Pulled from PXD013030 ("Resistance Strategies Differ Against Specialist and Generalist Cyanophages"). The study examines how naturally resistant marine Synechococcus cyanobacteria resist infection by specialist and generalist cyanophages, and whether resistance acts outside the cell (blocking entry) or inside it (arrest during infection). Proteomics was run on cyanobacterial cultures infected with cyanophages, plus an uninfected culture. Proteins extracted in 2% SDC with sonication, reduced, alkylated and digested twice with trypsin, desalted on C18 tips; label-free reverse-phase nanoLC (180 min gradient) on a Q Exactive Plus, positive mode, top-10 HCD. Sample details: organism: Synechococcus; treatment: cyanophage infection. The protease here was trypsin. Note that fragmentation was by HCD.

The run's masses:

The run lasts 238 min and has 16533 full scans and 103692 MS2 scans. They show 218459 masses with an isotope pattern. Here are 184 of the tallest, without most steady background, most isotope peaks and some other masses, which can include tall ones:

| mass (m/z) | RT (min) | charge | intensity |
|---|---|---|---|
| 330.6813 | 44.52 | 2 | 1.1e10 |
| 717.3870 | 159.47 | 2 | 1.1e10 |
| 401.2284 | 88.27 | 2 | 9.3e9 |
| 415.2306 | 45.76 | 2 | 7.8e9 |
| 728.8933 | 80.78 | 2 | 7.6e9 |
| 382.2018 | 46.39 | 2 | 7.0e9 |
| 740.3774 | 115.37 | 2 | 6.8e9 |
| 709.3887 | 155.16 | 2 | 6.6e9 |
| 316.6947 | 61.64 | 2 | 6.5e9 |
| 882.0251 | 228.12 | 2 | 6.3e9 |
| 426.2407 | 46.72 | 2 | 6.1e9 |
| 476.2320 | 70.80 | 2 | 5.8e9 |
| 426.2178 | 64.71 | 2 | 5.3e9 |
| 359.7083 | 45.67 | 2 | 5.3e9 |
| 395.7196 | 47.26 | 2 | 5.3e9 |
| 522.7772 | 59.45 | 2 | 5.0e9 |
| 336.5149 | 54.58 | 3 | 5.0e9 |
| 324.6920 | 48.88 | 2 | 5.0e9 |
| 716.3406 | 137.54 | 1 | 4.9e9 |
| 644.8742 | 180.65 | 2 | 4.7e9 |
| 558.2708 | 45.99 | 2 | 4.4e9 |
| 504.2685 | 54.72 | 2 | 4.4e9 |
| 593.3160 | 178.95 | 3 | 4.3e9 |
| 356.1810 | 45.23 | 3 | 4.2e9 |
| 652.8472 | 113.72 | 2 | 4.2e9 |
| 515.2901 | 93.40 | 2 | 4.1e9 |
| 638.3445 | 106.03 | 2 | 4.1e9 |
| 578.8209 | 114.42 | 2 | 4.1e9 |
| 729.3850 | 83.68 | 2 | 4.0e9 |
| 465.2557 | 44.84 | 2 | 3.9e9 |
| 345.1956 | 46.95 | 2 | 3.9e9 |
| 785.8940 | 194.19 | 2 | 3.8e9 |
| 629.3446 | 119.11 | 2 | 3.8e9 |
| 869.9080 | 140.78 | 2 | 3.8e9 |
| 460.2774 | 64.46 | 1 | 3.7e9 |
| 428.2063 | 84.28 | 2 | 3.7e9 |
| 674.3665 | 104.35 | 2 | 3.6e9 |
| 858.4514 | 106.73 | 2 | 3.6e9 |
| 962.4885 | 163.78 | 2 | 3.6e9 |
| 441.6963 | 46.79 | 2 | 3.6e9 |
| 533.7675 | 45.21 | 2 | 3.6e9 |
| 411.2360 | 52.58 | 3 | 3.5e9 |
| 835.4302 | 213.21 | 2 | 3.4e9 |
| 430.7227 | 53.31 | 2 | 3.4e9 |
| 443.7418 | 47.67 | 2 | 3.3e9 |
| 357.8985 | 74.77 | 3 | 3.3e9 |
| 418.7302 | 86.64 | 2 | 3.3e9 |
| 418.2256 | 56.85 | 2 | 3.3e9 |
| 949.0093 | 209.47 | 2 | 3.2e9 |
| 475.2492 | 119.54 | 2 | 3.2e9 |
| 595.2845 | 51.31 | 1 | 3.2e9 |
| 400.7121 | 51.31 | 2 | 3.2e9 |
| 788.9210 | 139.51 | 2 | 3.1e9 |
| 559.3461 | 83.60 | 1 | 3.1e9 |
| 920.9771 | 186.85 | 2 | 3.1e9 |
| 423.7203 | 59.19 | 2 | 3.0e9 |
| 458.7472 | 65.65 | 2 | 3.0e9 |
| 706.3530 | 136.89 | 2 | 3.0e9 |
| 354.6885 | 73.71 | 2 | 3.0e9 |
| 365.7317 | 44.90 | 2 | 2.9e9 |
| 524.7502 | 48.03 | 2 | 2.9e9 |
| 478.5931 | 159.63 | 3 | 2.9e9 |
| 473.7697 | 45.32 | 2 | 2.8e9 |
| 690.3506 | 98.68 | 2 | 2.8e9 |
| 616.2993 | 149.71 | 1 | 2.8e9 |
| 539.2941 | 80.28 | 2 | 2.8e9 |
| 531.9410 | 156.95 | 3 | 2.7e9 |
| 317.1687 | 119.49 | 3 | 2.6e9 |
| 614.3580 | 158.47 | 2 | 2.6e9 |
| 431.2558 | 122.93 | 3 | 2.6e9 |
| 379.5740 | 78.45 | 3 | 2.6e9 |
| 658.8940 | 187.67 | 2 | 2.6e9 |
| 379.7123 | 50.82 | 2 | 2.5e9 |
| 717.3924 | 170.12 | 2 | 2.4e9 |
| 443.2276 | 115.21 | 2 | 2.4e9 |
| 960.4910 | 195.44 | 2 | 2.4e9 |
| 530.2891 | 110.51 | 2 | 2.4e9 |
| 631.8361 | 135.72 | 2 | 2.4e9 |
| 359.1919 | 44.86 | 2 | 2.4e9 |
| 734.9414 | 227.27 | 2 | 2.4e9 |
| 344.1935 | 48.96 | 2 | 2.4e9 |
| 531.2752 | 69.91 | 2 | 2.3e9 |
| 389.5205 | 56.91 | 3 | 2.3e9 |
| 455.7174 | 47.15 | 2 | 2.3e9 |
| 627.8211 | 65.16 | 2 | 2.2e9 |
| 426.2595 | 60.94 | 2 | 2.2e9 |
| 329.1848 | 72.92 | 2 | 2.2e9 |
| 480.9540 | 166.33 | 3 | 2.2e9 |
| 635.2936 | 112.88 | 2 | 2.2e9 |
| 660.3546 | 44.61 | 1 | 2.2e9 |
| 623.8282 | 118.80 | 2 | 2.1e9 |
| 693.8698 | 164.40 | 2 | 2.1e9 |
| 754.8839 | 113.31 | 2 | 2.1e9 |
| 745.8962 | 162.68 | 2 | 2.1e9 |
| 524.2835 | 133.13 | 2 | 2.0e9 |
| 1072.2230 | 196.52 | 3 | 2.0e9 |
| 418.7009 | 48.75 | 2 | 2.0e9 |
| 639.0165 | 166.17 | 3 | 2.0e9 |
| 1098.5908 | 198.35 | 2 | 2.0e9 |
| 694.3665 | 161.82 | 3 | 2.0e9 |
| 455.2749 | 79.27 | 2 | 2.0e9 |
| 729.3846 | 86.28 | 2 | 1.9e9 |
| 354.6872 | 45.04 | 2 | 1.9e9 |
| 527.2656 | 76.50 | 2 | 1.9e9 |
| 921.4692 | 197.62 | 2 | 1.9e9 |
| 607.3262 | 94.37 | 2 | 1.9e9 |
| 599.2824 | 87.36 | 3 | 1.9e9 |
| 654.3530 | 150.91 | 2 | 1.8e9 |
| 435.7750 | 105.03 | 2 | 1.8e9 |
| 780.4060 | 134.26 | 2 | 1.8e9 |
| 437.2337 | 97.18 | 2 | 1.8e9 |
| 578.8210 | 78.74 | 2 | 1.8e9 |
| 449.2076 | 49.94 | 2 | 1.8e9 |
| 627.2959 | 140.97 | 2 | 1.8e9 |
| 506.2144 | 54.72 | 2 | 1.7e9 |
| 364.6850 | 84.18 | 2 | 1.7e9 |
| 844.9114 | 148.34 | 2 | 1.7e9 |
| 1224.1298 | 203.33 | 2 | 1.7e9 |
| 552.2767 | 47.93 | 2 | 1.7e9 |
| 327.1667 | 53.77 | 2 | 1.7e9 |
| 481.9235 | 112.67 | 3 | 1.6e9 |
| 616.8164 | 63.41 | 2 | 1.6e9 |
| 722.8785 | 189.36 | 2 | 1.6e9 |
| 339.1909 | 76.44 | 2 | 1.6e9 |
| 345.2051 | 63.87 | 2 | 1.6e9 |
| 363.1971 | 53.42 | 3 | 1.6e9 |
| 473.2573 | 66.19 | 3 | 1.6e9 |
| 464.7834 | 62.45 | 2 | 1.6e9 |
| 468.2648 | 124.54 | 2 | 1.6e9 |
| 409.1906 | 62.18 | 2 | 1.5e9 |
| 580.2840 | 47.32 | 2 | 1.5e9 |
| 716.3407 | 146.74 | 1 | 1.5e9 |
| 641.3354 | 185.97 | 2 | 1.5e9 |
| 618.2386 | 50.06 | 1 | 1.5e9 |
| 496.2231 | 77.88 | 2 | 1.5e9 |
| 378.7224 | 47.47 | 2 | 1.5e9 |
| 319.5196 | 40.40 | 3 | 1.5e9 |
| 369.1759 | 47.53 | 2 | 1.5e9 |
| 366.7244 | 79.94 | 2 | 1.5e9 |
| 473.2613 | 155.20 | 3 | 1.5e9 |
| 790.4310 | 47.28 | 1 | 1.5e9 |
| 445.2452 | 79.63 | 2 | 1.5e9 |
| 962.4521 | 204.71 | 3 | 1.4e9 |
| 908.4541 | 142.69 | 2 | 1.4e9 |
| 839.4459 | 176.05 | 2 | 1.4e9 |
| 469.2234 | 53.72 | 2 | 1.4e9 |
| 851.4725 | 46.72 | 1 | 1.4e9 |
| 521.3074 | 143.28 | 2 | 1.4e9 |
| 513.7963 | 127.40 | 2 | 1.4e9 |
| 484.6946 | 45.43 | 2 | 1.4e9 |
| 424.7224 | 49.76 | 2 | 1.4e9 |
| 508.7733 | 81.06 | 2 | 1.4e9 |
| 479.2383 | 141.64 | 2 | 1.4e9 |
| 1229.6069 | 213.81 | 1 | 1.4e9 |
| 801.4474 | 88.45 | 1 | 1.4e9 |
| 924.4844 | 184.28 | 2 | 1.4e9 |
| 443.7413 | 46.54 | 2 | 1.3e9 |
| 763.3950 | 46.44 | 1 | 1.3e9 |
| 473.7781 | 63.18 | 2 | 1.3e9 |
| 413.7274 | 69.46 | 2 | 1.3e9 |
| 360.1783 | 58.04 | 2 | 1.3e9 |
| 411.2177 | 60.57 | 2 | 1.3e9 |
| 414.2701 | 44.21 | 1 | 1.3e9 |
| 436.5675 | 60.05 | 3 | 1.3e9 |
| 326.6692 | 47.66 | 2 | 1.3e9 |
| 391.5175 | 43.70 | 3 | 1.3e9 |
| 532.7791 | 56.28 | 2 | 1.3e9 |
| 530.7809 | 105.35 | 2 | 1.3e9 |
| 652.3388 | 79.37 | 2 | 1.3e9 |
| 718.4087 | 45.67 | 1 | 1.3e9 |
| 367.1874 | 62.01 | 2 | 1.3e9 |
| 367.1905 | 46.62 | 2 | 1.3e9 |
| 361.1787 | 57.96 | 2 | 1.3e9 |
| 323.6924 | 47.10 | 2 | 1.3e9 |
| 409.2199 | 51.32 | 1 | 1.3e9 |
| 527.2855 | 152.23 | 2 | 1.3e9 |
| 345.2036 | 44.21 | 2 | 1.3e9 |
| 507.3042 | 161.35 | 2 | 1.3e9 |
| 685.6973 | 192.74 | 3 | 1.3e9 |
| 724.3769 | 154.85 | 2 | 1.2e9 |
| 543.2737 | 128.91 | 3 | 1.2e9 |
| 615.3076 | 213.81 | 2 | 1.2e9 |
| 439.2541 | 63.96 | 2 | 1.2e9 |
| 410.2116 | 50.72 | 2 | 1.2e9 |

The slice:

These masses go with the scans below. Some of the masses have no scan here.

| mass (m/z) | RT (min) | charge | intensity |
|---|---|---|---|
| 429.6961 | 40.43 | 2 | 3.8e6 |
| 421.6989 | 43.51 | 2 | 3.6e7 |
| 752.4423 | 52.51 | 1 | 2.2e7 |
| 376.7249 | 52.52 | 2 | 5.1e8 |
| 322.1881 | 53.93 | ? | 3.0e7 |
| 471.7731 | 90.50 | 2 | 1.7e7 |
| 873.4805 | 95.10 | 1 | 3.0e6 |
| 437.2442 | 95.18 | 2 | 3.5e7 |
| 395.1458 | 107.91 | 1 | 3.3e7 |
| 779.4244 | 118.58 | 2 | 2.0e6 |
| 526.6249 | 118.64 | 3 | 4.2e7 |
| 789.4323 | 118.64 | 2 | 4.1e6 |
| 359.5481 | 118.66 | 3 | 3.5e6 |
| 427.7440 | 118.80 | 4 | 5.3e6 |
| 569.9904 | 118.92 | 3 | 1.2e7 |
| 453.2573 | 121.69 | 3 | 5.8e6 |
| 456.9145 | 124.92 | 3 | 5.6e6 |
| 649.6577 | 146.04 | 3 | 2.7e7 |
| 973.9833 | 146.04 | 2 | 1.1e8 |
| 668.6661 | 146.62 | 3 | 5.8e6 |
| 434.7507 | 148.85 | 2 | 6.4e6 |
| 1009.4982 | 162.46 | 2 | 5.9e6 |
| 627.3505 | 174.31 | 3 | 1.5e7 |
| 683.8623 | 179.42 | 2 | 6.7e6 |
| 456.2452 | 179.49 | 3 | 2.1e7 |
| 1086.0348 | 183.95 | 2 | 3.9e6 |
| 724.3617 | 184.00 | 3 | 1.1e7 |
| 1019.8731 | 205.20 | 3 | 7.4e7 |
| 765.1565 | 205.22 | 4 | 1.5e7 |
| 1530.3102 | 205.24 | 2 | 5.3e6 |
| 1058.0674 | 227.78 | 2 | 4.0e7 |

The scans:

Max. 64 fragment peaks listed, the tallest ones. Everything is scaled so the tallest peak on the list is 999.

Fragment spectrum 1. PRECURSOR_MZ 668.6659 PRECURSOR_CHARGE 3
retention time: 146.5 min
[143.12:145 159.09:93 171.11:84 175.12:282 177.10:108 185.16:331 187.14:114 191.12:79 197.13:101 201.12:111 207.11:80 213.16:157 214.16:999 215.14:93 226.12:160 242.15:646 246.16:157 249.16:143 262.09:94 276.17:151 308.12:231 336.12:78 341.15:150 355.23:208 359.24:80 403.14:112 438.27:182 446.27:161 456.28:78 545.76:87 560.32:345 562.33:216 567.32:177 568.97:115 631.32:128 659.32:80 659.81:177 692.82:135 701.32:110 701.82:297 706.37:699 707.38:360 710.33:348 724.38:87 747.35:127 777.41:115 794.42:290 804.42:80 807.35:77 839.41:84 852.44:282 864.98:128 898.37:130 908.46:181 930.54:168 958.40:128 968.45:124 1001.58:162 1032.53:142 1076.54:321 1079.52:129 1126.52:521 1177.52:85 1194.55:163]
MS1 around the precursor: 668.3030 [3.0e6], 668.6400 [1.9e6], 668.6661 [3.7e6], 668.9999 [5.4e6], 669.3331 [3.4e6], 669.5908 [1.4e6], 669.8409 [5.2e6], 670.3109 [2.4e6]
Interpretation: [+57.0215]-ALLTEPQDGNNSFNSLAR
Estimated probability: 70%
Competing matches: none found
Assigned peaks: 175.12 y1, 246.16 y2, 359.24 y3, 446.27 y4, 560.32 y5, 707.38 y6, 794.42 y7, 908.46 y8, 1079.52 y10, 1194.55 y11, 710.33 y13^2+, 242.15 b2, 355.23 b3, 456.28 b4, 1177.52 y11-NH3, 701.32 y13-H2O^2+, 701.82 y13-NH3^2+, 438.27 b4-H2O, 567.32 b5-H2O, 214.16 a2, 187.14 int. LT-CO, 197.13 int. LT-H2O, 201.12 int. SL, 215.14 int. LT, 226.12 int. PQ, 341.15 int. PQD

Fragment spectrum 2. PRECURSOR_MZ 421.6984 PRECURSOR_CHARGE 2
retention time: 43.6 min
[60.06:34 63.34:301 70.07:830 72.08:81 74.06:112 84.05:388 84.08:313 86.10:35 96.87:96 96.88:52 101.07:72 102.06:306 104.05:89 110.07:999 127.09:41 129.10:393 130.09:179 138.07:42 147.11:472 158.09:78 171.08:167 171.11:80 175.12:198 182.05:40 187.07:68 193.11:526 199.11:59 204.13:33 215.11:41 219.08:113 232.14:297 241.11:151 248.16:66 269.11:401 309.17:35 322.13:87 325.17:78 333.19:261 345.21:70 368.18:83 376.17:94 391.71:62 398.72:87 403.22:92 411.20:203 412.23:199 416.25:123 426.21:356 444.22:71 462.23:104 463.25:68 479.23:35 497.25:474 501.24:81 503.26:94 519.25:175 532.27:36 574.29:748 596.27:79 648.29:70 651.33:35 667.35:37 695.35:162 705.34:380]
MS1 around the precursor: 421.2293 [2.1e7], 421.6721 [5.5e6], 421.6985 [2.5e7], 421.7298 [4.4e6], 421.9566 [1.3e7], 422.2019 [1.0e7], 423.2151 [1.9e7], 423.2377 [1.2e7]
Interpretation: HMAAAEGR
Estimated probability: 90%
Competing matches: none found
Assigned peaks: 175.12 y1, 232.14 y2, 503.26 y5, 574.29 y6, 705.34 y7, 269.11 b2, 158.09 y1-NH3, 215.11 y2-NH3, 322.13 b3-H2O, 241.11 a2, 84.05 imm(E-H2O), 102.06 imm(E), 104.05 imm(M), 110.07 imm(H)

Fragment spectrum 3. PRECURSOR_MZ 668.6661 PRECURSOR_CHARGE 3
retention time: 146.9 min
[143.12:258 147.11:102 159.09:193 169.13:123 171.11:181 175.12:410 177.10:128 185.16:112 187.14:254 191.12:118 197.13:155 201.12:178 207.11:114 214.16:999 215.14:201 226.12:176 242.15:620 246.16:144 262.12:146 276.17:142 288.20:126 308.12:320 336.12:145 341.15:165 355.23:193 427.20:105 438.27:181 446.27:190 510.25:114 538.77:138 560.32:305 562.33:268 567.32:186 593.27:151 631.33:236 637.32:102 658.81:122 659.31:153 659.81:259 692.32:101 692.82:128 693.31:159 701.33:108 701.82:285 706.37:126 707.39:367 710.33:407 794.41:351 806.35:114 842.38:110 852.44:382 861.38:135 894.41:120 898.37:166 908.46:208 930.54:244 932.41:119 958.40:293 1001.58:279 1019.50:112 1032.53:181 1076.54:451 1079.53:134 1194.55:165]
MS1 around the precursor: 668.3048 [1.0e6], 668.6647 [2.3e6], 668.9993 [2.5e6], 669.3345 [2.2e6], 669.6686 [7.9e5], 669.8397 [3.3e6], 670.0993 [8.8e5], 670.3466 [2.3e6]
Interpretation: [+57.0215]-ALLTEPQDGNNSFNSLAR
Estimated probability: 65%
Competing matches: none found
Assigned peaks: 175.12 y1, 246.16 y2, 446.27 y4, 560.32 y5, 707.39 y6, 794.41 y7, 908.46 y8, 1079.53 y10, 1194.55 y11, 710.33 y13^2+, 242.15 b2, 355.23 b3, 701.33 y13-H2O^2+, 701.82 y13-NH3^2+, 438.27 b4-H2O, 567.32 b5-H2O, 214.16 a2, 341.15 int. PQD

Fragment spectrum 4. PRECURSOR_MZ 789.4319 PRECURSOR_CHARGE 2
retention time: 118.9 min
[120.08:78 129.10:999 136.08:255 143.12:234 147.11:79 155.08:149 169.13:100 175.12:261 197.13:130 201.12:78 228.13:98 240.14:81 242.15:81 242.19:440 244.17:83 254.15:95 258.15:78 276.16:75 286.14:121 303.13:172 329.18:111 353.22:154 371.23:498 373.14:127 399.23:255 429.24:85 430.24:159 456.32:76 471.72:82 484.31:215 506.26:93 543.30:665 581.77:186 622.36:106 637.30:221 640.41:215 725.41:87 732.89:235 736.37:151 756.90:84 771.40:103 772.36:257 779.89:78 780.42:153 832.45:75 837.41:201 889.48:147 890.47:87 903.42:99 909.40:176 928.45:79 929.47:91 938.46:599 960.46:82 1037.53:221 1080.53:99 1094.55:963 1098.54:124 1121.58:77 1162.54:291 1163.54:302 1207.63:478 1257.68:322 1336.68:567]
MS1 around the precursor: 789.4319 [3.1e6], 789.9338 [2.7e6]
Interpretation: LKEIGVTTVMTTER
Estimated probability: 99%
Competing matches: none found
Assigned peaks: 175.12 y1, 506.26 y4, 637.30 y5, 736.37 y6, 837.41 y7, 938.46 y8, 1037.53 y9, 1094.55 y10, 1207.63 y11, 1336.68 y12, 732.89 y13^2+, 242.19 b2, 371.23 b3, 484.31 b4, 640.41 b6, 353.22 b3-H2O, 1257.68 b12-NH3, 456.32 a4, 201.12 int. VT, 240.14 int. KE-H2O, 258.15 int. KE, 399.23 int. EIGV

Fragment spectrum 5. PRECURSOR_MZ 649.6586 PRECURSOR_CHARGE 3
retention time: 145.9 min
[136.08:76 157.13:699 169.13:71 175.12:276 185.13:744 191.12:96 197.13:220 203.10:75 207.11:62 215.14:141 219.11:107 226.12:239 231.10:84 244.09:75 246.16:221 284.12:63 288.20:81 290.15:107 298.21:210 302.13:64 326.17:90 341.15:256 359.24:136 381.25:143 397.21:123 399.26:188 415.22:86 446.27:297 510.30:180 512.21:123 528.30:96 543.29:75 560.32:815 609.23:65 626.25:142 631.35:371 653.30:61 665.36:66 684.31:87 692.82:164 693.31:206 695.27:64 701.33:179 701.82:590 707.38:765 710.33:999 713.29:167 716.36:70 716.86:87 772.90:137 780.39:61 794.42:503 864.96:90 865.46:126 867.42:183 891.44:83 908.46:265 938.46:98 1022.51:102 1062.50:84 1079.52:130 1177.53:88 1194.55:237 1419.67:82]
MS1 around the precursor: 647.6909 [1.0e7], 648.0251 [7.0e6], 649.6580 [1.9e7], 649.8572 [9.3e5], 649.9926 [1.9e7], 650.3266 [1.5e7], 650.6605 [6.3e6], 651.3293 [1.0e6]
Interpretation: ALLTEPQDGNNSFNSLAR
Estimated probability: 99%
Competing matches: none found
Assigned peaks: 175.12 y1, 246.16 y2, 359.24 y3, 446.27 y4, 560.32 y5, 707.38 y6, 794.42 y7, 908.46 y8, 1022.51 y9, 1079.52 y10, 1194.55 y11, 1419.67 y13, 710.33 y13^2+, 938.46 y17^2+, 185.13 b2, 298.21 b3, 399.26 b4, 528.30 b5, 543.29 y5-NH3, 891.44 y8-NH3, 1062.50 y10-NH3, 1177.53 y11-NH3, 653.30 y12-NH3^2+, 701.33 y13-H2O^2+, 701.82 y13-NH3^2+, 381.25 b4-H2O, 510.30 b5-H2O, 157.13 a2, 197.13 int. LT-H2O, 203.10 int. TE-CO, 215.14 int. LT, 226.12 int. PQ, 231.10 int. TE, 244.09 int. QD, 341.15 int. PQD, 512.21 int. PQDGN, 626.25 int. PQDGNN

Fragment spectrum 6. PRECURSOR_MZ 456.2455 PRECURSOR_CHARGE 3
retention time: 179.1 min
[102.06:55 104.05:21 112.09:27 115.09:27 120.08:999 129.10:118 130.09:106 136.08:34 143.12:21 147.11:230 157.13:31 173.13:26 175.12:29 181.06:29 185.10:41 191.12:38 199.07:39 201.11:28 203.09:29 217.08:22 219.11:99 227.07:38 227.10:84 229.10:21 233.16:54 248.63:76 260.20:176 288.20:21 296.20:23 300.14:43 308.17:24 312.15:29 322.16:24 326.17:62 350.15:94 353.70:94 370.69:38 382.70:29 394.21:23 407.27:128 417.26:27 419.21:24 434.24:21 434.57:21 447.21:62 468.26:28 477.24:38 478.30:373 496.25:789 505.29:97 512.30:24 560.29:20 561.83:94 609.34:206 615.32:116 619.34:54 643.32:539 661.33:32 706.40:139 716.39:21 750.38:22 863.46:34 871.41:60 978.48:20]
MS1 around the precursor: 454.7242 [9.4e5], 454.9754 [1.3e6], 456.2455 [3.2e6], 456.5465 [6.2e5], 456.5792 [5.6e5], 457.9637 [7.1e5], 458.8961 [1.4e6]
Interpretation: EDIRFPMAFIK
Estimated probability: 99%
Competing matches: none found
Assigned peaks: 147.11 y1, 260.20 y2, 407.27 y3, 478.30 y4, 609.34 y5, 706.40 y6, 353.70 y6^2+, 505.29 y8^2+, 561.83 y9^2+, 619.34 y10^2+, 661.33 b5, 129.10 y1-H2O, 130.09 y1-NH3, 227.07 b2-H2O, 496.25 b4-H2O, 248.63 b4-H2O^2+, 643.32 b5-H2O, 322.16 b5-H2O^2+, 370.69 b6-H2O^2+, 871.41 b7-H2O, 102.06 a1, 217.08 a2, 191.12 int. AF-CO, 201.11 int. PM-CO, 203.09 int. MA, 219.11 int. AF, 229.10 int. PM, 300.14 int. PMA, 350.15 int. MAF, 417.26 int. IRF, 447.21 int. FPMA, 560.29 int. PMAFI, 104.05 imm(M), 112.09 imm(R-NH3), 120.08 imm(F)

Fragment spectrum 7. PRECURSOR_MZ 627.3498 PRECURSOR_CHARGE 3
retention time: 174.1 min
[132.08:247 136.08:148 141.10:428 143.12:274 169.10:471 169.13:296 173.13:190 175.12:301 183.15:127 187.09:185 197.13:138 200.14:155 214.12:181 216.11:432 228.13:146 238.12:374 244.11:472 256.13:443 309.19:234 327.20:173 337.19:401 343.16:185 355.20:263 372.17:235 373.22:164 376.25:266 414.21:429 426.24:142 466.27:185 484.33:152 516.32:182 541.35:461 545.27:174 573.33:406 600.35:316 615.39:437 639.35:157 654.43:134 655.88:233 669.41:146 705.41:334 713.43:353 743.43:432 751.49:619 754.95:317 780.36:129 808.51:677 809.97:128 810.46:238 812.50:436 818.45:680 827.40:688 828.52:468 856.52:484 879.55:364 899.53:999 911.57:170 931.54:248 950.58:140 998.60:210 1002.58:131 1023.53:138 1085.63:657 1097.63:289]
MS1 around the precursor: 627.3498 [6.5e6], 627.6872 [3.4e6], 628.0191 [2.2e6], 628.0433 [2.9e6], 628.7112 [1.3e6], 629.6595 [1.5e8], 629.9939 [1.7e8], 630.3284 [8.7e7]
Interpretation: GWQVVNVDAVVIAERPK
Estimated probability: 99%
Competing matches: none found
Assigned peaks: 600.35 y5, 713.43 y6, 812.50 y7, 911.57 y8, 1097.63 y10, 655.88 y12^2+, 705.41 y13^2+, 754.95 y14^2+, 244.11 b2, 372.17 b3, 809.97 y15-H2O^2+, 810.46 y15-NH3^2+, 216.11 a2

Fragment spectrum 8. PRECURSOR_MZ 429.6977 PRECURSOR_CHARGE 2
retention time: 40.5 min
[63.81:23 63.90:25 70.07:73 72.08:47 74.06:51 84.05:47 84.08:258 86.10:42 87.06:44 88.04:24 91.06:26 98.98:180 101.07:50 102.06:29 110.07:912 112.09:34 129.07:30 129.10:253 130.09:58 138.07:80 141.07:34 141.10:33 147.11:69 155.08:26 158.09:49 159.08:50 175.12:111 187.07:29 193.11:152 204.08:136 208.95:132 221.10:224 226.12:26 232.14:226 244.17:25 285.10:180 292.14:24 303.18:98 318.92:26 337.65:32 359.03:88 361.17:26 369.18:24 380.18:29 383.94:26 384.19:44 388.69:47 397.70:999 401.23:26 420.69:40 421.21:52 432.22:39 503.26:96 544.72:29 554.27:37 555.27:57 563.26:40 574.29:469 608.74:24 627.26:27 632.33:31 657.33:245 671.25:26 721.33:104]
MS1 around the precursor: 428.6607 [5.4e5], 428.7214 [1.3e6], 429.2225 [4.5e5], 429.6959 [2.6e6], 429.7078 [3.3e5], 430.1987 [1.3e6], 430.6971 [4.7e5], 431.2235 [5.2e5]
Compared with scan 2, this peptide measures about 16.00 Da heavier. Recurring here: scan 2's y1, y2, y5 and y6. Shifted by that mass: that scan's b2 to 285.10, y7 to 721.33.
Interpretation: HM[+15.9949]AAAEGR
Estimated probability: 99%
Competing matches: none found
Assigned peaks: 175.12 y1, 232.14 y2, 432.22 y4, 503.26 y5, 574.29 y6, 721.33 y7, 361.17 y7^2+, 285.10 b2, 627.26 b6, 158.09 y1-NH3, 657.33 y7-CH4SO, 221.10 b2-CH4SO, 292.14 b3-CH4SO, 563.26 b6-CH4SO, 397.70 precursor-CH4SO^2+, 420.69 precursor-H2O^2+, 84.05 imm(E-H2O), 102.06 imm(E), 110.07 imm(H), 112.09 imm(R-NH3)

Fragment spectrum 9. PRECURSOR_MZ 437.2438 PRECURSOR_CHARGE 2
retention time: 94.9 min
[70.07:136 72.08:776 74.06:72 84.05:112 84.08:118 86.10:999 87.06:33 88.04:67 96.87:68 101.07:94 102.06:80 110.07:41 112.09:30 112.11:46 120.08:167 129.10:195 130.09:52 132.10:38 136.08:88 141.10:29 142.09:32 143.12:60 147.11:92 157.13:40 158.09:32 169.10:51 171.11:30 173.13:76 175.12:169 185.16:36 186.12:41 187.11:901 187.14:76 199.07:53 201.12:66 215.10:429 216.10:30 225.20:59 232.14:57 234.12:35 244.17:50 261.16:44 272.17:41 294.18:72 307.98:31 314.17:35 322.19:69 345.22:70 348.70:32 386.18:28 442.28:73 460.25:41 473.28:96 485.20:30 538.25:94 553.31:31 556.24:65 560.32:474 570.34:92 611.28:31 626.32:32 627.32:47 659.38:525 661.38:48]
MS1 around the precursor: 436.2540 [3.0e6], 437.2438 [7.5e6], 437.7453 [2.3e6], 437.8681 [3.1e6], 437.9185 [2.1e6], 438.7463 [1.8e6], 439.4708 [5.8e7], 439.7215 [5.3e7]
Interpretation: DVVSQLGR
Estimated probability: 99%
Competing matches: none found
Assigned peaks: 175.12 y1, 232.14 y2, 345.22 y3, 473.28 y4, 560.32 y5, 659.38 y6, 215.10 b2, 314.17 b3, 158.09 y1-NH3, 88.04 a1, 187.11 a2, 143.12 int. LG-CO, 171.11 int. LG, 72.08 imm(V), 84.05 imm(Q-NH3), 86.10 imm(L/I), 101.07 imm(Q), 112.09 imm(R-NH3)

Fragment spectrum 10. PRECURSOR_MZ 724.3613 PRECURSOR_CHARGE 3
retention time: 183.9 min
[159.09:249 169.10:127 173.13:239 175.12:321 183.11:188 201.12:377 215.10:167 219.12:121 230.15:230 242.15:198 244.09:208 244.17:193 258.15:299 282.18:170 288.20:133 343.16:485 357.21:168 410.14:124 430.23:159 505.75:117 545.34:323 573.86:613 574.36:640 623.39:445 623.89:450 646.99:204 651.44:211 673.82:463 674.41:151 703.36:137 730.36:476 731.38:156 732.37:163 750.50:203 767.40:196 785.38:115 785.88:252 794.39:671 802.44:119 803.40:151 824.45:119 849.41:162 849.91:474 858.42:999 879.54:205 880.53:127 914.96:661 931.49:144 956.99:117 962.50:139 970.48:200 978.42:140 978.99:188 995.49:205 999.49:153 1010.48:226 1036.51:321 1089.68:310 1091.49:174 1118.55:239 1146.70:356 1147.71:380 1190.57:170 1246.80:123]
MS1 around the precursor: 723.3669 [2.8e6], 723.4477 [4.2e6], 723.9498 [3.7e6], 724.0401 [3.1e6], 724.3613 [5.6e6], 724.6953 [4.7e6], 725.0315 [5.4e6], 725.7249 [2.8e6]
Interpretation: VDQLQQLAQSLEDDEQRR
Estimated probability: 99%
Competing matches: none found
Assigned peaks: 175.12 y1, 673.82 y11^2+, 730.36 y12^2+, 794.39 y13^2+, 858.42 y14^2+, 914.96 y15^2+, 978.99 y16^2+, 1036.51 y17^2+, 215.10 b2, 343.16 b3, 785.38 y13-H2O^2+, 785.88 y13-NH3^2+, 849.41 y14-H2O^2+, 849.91 y14-NH3^2+, 970.48 y16-NH3^2+
Likely also present: VTVGPLEVHLLLR (2+, m/z 723.45): 201.12 b2, 288.20 y2, 357.21 b4, 750.50 y6, 879.54 y7, 1089.68 y9, 1146.70 y10

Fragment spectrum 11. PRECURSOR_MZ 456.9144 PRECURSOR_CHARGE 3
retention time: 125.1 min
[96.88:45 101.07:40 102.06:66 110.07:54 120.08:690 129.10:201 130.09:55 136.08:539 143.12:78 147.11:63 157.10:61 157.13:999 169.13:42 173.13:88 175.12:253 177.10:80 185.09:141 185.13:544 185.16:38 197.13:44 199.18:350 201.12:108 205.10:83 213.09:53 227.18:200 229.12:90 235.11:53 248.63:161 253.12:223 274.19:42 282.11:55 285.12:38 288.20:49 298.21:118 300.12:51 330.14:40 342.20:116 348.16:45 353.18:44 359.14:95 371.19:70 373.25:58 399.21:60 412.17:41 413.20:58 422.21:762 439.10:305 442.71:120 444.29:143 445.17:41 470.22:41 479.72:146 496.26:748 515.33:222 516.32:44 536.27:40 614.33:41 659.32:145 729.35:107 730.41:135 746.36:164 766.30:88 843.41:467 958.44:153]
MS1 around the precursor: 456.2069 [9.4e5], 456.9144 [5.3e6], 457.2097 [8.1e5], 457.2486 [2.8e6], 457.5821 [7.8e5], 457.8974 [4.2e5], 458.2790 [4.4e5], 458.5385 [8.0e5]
Interpretation: ALLLDPSYPSHR
Estimated probability: 99%
Competing matches: none found
Assigned peaks: 175.12 y1, 399.21 y3, 496.26 y4, 248.63 y4^2+, 659.32 y5, 746.36 y6, 843.41 y7, 422.21 y7^2+, 958.44 y8, 479.72 y8^2+, 536.27 y9^2+, 185.13 b2, 298.21 b3, 413.20 y7-H2O^2+, 157.13 a2, 157.10 int. PS-CO, 185.09 int. PS, 199.18 int. LL-CO, 201.12 int. LD-CO, 213.09 int. DP, 227.18 int. LL, 229.12 int. LD, 282.11 int. DPS-H2O, 300.12 int. DPS, 330.14 int. PSY-H2O, 342.20 int. LLD, 348.16 int. PSY, 110.07 imm(H), 136.08 imm(Y)

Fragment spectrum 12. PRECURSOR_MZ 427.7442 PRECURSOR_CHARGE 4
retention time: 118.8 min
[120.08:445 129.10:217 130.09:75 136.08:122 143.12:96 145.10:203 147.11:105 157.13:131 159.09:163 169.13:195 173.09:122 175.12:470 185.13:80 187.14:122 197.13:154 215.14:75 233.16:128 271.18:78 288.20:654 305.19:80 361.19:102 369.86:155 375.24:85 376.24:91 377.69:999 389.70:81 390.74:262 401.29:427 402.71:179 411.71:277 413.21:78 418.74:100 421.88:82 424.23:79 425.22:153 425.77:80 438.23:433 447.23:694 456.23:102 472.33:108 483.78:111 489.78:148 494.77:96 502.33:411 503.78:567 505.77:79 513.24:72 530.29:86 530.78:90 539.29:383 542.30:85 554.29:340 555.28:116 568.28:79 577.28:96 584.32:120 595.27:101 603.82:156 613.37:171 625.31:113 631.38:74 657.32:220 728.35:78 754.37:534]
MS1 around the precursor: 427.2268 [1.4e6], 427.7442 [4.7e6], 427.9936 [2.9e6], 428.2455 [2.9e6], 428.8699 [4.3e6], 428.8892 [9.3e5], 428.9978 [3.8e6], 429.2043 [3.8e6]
Interpretation: GREIQHTALAETLLR
Estimated probability: 99%
Competing matches: none found
Assigned peaks: 175.12 y1, 288.20 y2, 401.29 y3, 502.33 y4, 631.38 y5, 584.32 b5, 361.19 b6^2+, 411.71 b7^2+, 447.23 b8^2+, 503.78 b9^2+, 539.29 b10^2+, 603.82 b11^2+, 271.18 y2-NH3, 613.37 y5-H2O, 402.71 b7-H2O^2+, 438.23 b8-H2O^2+, 494.77 b9-H2O^2+, 530.29 b10-H2O^2+, 530.78 b10-NH3^2+, 145.10 int. TA-CO, 157.13 int. AL-CO, 173.09 int. TA, 185.13 int. AL, 187.14 int. TL-CO, 197.13 int. TL-H2O, 215.14 int. TL

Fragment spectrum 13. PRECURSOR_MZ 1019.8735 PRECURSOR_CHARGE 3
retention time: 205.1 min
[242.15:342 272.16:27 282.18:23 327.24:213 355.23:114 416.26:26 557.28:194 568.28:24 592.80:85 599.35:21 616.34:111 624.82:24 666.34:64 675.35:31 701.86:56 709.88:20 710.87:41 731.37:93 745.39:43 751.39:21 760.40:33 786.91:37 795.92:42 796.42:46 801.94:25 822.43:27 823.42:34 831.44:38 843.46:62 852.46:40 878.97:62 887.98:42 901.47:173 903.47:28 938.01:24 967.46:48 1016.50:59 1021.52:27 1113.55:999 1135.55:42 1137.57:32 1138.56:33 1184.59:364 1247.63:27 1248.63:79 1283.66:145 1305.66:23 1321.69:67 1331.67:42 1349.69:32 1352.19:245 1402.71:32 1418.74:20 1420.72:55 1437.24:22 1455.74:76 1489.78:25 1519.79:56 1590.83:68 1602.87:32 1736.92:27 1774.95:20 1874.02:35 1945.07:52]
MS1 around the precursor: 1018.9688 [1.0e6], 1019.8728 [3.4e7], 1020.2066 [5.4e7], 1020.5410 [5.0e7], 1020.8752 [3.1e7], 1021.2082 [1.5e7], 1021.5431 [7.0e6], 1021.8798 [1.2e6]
Interpretation: AIGLPLFAAEGHGSPAITAVAPDGIDAEQLR
Estimated probability: 99%
Competing matches: none found
Assigned peaks: 416.26 y3, 616.34 y5, 731.37 y6, 901.47 y8, 1016.50 y9, 1113.55 y10, 557.28 y10^2+, 1184.59 y11, 592.80 y11^2+, 1283.66 y12, 1455.74 y14, 1736.92 y17, 1352.19 y27^2+, 1437.24 y29^2+, 242.15 b3, 355.23 b4, 1321.69 b14, 1418.74 b15, 709.88 b15^2+, 1489.78 b16, 745.39 b16^2+, 1602.87 b17, 801.94 b17^2+, 852.46 b18^2+, 1774.95 b19, 887.98 b19^2+, 1874.02 b20, 1945.07 b21, 903.47 y18-H2O^2+, 843.46 b18-H2O^2+, 878.97 b19-H2O^2+, 327.24 a4, 272.16 int. TAV, 282.18 int. PAI

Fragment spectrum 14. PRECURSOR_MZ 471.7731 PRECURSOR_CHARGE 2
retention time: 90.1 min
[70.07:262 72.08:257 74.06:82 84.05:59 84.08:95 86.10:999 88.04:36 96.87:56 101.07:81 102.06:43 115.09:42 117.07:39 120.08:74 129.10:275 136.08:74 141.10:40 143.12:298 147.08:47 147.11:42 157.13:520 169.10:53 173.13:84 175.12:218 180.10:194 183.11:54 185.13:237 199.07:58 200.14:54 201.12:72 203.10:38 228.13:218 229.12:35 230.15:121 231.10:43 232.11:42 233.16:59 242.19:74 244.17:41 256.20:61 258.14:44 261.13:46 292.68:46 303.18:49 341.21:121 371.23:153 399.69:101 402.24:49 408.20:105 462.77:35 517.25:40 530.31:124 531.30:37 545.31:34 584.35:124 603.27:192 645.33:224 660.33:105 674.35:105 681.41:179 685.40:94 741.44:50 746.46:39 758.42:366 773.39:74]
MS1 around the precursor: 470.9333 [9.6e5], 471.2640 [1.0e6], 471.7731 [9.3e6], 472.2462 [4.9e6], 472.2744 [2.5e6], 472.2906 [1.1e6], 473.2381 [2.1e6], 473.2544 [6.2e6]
Interpretation: AILDQVQR
Estimated probability: 99%
Competing matches: none found
Assigned peaks: 175.12 y1, 303.18 y2, 402.24 y3, 530.31 y4, 645.33 y5, 758.42 y6, 185.13 b2, 157.13 a2, 462.77 precursor-H2O^2+, 72.08 imm(V), 84.05 imm(Q-NH3), 86.10 imm(L/I), 88.04 imm(D), 101.07 imm(Q)

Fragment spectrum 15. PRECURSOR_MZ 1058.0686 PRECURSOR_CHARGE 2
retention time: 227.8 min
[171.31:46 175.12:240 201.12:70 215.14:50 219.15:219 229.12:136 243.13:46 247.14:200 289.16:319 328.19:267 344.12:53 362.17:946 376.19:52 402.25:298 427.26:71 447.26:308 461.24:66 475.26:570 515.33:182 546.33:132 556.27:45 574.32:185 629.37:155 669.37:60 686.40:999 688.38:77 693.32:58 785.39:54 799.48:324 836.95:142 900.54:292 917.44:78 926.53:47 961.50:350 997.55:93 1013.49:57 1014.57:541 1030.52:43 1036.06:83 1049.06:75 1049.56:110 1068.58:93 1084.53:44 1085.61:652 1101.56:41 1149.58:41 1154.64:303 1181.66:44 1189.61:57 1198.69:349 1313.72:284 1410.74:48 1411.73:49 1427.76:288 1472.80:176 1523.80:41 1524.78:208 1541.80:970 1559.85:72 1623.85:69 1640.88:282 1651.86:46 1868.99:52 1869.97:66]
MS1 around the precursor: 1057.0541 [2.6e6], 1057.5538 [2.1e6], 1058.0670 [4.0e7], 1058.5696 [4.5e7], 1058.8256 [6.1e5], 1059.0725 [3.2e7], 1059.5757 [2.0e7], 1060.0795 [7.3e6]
Interpretation: FVDLVNNDLANTIGNLLNR
Estimated probability: 99%
Competing matches: none found
Assigned peaks: 175.12 y1, 289.16 y2, 402.25 y3, 515.33 y4, 629.37 y5, 686.40 y6, 799.48 y7, 1014.57 y9, 1085.61 y10, 1198.69 y11, 1313.72 y12, 1427.76 y13, 1541.80 y14, 1640.88 y15, 1868.99 y17, 247.14 b2, 362.17 b3, 475.26 b4, 574.32 b5, 917.44 b8, 1030.52 b9, 1101.56 b10, 669.37 y6-NH3, 997.55 y9-NH3, 1068.58 y10-NH3, 1181.66 y11-NH3, 1410.74 y13-NH3, 1523.80 y14-H2O, 1524.78 y14-NH3, 1623.85 y15-NH3, 785.39 b7-NH3, 1013.49 b9-NH3, 1084.53 b10-NH3, 1411.73 b13-H2O, 219.15 a2, 447.26 a4, 546.33 a5, 1049.06 precursor-H2O^2+, 1049.56 precursor-NH3^2+, 201.12 int. DL-CO, 215.14 int. TI, 229.12 int. DL, 328.19 int. VDL, 344.12 int. NND, 427.26 int. VDLV

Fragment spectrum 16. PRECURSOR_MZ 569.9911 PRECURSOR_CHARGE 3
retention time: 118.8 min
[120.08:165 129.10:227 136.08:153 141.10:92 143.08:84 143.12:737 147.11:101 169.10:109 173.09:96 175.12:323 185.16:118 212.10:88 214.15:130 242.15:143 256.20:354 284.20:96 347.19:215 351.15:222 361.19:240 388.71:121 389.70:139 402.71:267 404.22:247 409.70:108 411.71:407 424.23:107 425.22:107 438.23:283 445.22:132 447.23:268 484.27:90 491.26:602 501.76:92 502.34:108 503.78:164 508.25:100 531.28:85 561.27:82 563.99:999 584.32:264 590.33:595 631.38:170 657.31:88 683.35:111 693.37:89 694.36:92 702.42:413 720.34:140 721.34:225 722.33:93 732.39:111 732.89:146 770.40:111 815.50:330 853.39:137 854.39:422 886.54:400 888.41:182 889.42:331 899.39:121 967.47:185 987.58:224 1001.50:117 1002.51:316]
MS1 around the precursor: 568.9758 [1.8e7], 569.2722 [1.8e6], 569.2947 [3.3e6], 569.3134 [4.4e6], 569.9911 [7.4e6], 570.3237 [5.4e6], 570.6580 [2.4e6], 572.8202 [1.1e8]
Same neutral mass as scan 12, at another charge and at about the same time. The peaks in common include that scan's b5, b6^2+, b7^2+, b8^2+, b9^2+, y1, y4 and y5.
Interpretation: GREIQHTALAETLLR
Estimated probability: 99%
Competing matches: none found
Assigned peaks: 175.12 y1, 502.34 y4, 631.38 y5, 702.42 y6, 815.50 y7, 886.54 y8, 987.58 y9, 584.32 b5, 361.19 b6^2+, 411.71 b7^2+, 447.23 b8^2+, 503.78 b9^2+, 402.71 b7-H2O^2+, 438.23 b8-H2O^2+, 563.99 precursor-H2O^3+, 508.25 int. EIQH

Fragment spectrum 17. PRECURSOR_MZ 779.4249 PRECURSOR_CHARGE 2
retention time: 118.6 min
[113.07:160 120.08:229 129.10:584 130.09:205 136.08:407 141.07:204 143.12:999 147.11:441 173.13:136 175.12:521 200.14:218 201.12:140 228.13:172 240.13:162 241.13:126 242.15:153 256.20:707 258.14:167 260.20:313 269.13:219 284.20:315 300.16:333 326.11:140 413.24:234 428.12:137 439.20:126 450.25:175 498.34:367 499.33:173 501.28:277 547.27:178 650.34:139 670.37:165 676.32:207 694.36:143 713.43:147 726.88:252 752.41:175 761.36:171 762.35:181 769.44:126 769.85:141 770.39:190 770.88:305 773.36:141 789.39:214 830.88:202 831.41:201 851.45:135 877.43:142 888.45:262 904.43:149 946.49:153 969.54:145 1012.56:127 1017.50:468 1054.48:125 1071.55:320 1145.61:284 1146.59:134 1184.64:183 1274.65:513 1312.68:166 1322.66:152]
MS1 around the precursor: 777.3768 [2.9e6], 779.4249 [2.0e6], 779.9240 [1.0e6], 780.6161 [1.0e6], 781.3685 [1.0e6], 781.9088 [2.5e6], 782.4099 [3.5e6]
Interpretation: [+57.0215]-ILEKEVIEGDDLK
Estimated probability: 90%
Competing matches: none found
Assigned peaks: 147.11 y1, 260.20 y2, 547.27 y5, 676.32 y6, 789.39 y7, 888.45 y8, 1017.50 y9, 1145.61 y10, 1274.65 y11, 694.36 y12^2+, 284.20 b2, 413.24 b3, 670.37 b5, 769.44 b6, 129.10 y1-H2O, 130.09 y1-NH3, 752.41 b6-NH3, 143.12 a1, 256.20 a2, 300.16 int. IEG

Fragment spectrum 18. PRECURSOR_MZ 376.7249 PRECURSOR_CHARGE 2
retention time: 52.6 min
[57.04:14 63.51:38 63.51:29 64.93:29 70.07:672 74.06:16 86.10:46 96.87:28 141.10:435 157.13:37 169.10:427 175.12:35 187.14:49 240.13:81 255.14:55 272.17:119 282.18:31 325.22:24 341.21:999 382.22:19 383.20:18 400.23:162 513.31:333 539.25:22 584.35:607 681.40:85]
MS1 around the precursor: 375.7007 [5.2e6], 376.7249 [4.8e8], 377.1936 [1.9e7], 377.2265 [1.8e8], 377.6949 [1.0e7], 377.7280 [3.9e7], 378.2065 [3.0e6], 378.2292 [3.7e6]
Interpretation: APAIQPR
Estimated probability: 99%
Competing matches: none found
Assigned peaks: 175.12 y1, 272.17 y2, 400.23 y3, 513.31 y4, 584.35 y5, 681.40 y6, 341.21 y6^2+, 169.10 b2, 240.13 b3, 255.14 y2-NH3, 382.22 y3-H2O, 383.20 y3-NH3, 141.10 a2, 282.18 int. PAI, 70.07 imm(P), 86.10 imm(L/I)

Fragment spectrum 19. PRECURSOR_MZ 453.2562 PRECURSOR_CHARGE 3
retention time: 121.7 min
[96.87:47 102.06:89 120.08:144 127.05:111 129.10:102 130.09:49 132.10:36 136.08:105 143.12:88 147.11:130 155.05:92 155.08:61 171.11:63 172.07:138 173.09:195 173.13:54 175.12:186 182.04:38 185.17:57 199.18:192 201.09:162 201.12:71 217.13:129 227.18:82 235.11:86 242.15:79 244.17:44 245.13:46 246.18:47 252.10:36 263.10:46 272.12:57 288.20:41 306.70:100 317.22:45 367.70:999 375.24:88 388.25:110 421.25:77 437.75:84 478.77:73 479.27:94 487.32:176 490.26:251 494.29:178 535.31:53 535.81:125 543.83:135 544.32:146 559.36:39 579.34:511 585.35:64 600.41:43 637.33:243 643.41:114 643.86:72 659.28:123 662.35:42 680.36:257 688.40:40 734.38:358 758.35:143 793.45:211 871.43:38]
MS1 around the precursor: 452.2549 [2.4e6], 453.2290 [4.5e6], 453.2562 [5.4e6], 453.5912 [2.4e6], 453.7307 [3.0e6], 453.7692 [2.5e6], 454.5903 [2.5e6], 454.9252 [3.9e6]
Interpretation: AEAVIFDRPAIR
Estimated probability: 90%
Competing matches: none found
Assigned peaks: 175.12 y1, 288.20 y2, 306.70 y5^2+, 437.75 y7^2+, 494.29 y8^2+, 543.83 y9^2+, 579.34 y10^2+, 643.86 y11^2+, 201.09 b2, 272.12 b3, 535.31 y9-NH3^2+, 173.09 a2, 102.06 imm(E), 120.08 imm(F), 544.32 y9^2+ iso1

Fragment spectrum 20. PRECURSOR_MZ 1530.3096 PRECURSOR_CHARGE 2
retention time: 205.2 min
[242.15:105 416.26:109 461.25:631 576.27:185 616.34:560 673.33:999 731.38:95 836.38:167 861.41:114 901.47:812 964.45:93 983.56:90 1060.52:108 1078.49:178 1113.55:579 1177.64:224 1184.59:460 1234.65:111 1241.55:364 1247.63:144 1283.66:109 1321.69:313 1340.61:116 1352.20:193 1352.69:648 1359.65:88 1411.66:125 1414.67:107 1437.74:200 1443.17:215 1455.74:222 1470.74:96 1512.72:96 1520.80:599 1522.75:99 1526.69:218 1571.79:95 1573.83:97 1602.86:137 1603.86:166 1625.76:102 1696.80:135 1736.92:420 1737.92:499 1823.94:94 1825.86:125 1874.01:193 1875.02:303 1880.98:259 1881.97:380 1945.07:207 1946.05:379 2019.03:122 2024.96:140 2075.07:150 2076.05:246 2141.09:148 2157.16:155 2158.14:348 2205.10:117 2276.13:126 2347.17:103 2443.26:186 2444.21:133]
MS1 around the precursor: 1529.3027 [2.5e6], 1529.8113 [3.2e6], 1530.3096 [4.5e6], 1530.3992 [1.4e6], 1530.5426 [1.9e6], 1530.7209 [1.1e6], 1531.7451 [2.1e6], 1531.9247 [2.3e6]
Interpretation: AIGLPLFAAEGHGSPAITAVAPDGIDAEQLR with an M+2 precursor
Estimated probability: 90%
Competing matches: none found
Assigned peaks: 416.26 y3, 616.34 y5, 901.47 y8, 1113.55 y10, 1184.59 y11, 1283.66 y12, 1455.74 y14, 1736.92 y17, 1823.94 y18, 1880.98 y19, 2075.07 y21, 1352.20 y27^2+, 242.15 b3, 983.56 b10, 1177.64 b12, 1234.65 b13, 1321.69 b14, 1602.86 b17, 1874.01 b20, 1945.07 b21, 1437.74 y14-H2O, 1520.80 precursor-NH3^2+, 1352.69 y27^2+ iso1, 1603.86 b17 iso1, 1737.92 y17 iso1, 1875.02 b20 iso1, 1881.97 y19 iso1, 2076.05 y21 iso1

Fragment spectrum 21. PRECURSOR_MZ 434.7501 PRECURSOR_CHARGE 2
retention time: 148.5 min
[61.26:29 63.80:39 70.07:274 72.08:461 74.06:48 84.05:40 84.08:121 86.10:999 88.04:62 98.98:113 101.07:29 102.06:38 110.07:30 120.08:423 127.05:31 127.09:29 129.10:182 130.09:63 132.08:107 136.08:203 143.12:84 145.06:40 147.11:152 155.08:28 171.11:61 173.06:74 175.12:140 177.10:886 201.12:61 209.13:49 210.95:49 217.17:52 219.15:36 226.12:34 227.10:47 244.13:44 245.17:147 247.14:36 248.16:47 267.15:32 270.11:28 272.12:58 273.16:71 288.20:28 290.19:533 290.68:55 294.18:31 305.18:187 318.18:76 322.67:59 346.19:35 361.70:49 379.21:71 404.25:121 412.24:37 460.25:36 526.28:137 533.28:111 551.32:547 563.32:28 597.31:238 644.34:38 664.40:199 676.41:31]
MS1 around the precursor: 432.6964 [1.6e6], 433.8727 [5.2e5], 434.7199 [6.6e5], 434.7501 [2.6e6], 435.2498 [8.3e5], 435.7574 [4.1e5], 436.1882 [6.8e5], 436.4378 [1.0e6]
Interpretation: [+57.0215]-FLFVGTK
Estimated probability: 85%
Competing matches: none found
Assigned peaks: 147.11 y1, 248.16 y2, 305.18 y3, 404.25 y4, 551.32 y5, 664.40 y6, 318.18 b2, 129.10 y1-H2O, 130.09 y1-NH3, 177.10 a1, 290.19 a2, 219.15 int. FV-CO, 247.14 int. FV, 72.08 imm(V), 74.06 imm(T), 84.08 imm(K-NH3), 86.10 imm(L/I), 120.08 imm(F)

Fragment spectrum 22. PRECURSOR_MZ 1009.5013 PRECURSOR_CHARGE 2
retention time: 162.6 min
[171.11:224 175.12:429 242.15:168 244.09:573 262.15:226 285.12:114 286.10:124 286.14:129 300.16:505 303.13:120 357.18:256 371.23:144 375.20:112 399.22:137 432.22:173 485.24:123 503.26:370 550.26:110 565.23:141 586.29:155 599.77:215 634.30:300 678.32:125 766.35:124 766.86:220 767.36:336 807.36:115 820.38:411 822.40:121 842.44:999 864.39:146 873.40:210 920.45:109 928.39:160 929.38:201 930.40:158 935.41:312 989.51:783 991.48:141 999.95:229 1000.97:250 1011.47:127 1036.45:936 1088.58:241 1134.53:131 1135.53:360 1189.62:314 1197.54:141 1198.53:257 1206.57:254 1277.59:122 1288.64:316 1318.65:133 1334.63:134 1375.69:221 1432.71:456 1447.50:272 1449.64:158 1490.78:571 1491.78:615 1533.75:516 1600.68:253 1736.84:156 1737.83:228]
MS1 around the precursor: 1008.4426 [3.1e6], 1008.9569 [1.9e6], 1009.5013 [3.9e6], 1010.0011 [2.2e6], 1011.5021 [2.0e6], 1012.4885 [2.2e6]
Interpretation: DGALQTGGETVFPEQLEAR
Estimated probability: 98%
Competing matches: none found
Assigned peaks: 175.12 y1, 375.20 y3, 842.44 y7, 989.51 y8, 1088.58 y9, 1189.62 y10, 1375.69 y12, 1432.71 y13, 1533.75 y14, 244.09 b3, 357.18 b4, 485.24 b5, 586.29 b6, 1011.47 b11-H2O, 242.15 int. GAL

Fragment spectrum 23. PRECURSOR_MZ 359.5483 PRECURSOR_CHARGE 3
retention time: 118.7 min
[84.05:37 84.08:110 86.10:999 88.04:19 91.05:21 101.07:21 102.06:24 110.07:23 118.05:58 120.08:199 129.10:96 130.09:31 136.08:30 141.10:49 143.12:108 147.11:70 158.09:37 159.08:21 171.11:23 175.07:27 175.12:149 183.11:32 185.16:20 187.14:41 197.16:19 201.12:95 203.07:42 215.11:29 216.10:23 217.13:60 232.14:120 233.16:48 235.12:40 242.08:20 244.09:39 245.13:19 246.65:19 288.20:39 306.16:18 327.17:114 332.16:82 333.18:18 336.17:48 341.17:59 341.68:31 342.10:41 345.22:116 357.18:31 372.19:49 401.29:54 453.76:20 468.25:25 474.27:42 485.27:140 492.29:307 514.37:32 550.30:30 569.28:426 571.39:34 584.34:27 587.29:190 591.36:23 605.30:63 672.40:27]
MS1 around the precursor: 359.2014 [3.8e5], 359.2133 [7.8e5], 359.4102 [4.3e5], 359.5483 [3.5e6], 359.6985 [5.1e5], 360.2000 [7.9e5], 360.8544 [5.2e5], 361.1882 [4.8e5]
Interpretation: unassigned

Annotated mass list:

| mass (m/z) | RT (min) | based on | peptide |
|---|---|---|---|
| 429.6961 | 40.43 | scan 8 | HM[+15.9949]AAAEGR |
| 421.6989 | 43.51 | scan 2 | HMAAAEGR |
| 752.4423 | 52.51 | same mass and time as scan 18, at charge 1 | APAIQPR |
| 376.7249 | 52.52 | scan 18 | APAIQPR |
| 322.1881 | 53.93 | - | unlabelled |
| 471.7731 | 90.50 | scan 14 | AILDQVQR |
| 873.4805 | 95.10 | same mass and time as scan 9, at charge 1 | DVVSQLGR |
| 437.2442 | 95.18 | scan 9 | DVVSQLGR |
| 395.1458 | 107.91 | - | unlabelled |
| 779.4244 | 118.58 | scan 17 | [+57.0215]-ILEKEVIEGDDLK |
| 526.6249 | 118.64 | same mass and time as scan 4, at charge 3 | LKEIGVTTVMTTER |
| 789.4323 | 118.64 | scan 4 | LKEIGVTTVMTTER |
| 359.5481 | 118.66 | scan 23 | unlabelled |
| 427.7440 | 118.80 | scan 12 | GREIQHTALAETLLR |
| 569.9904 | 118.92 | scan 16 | GREIQHTALAETLLR |
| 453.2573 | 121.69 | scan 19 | AEAVIFDRPAIR |
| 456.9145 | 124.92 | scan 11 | ALLLDPSYPSHR |
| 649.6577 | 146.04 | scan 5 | ALLTEPQDGNNSFNSLAR |
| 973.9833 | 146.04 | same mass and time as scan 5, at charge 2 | ALLTEPQDGNNSFNSLAR |
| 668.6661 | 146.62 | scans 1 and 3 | [+57.0215]-ALLTEPQDGNNSFNSLAR (uncertain) |
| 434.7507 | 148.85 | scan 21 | [+57.0215]-FLFVGTK |
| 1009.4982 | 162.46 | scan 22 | DGALQTGGETVFPEQLEAR |
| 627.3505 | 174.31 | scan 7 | GWQVVNVDAVVIAERPK |
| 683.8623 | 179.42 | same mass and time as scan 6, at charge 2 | EDIRFPMAFIK |
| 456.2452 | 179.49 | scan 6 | EDIRFPMAFIK |
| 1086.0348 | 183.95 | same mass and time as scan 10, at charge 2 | VDQLQQLAQSLEDDEQRR |
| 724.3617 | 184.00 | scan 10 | VDQLQQLAQSLEDDEQRR |
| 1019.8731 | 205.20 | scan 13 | AIGLPLFAAEGHGSPAITAVAPDGIDAEQLR |
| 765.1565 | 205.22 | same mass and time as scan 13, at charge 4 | AIGLPLFAAEGHGSPAITAVAPDGIDAEQLR |
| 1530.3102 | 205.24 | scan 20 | AIGLPLFAAEGHGSPAITAVAPDGIDAEQLR with an M+2 precursor |
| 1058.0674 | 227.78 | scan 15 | FVDLVNNDLANTIGNLLNR |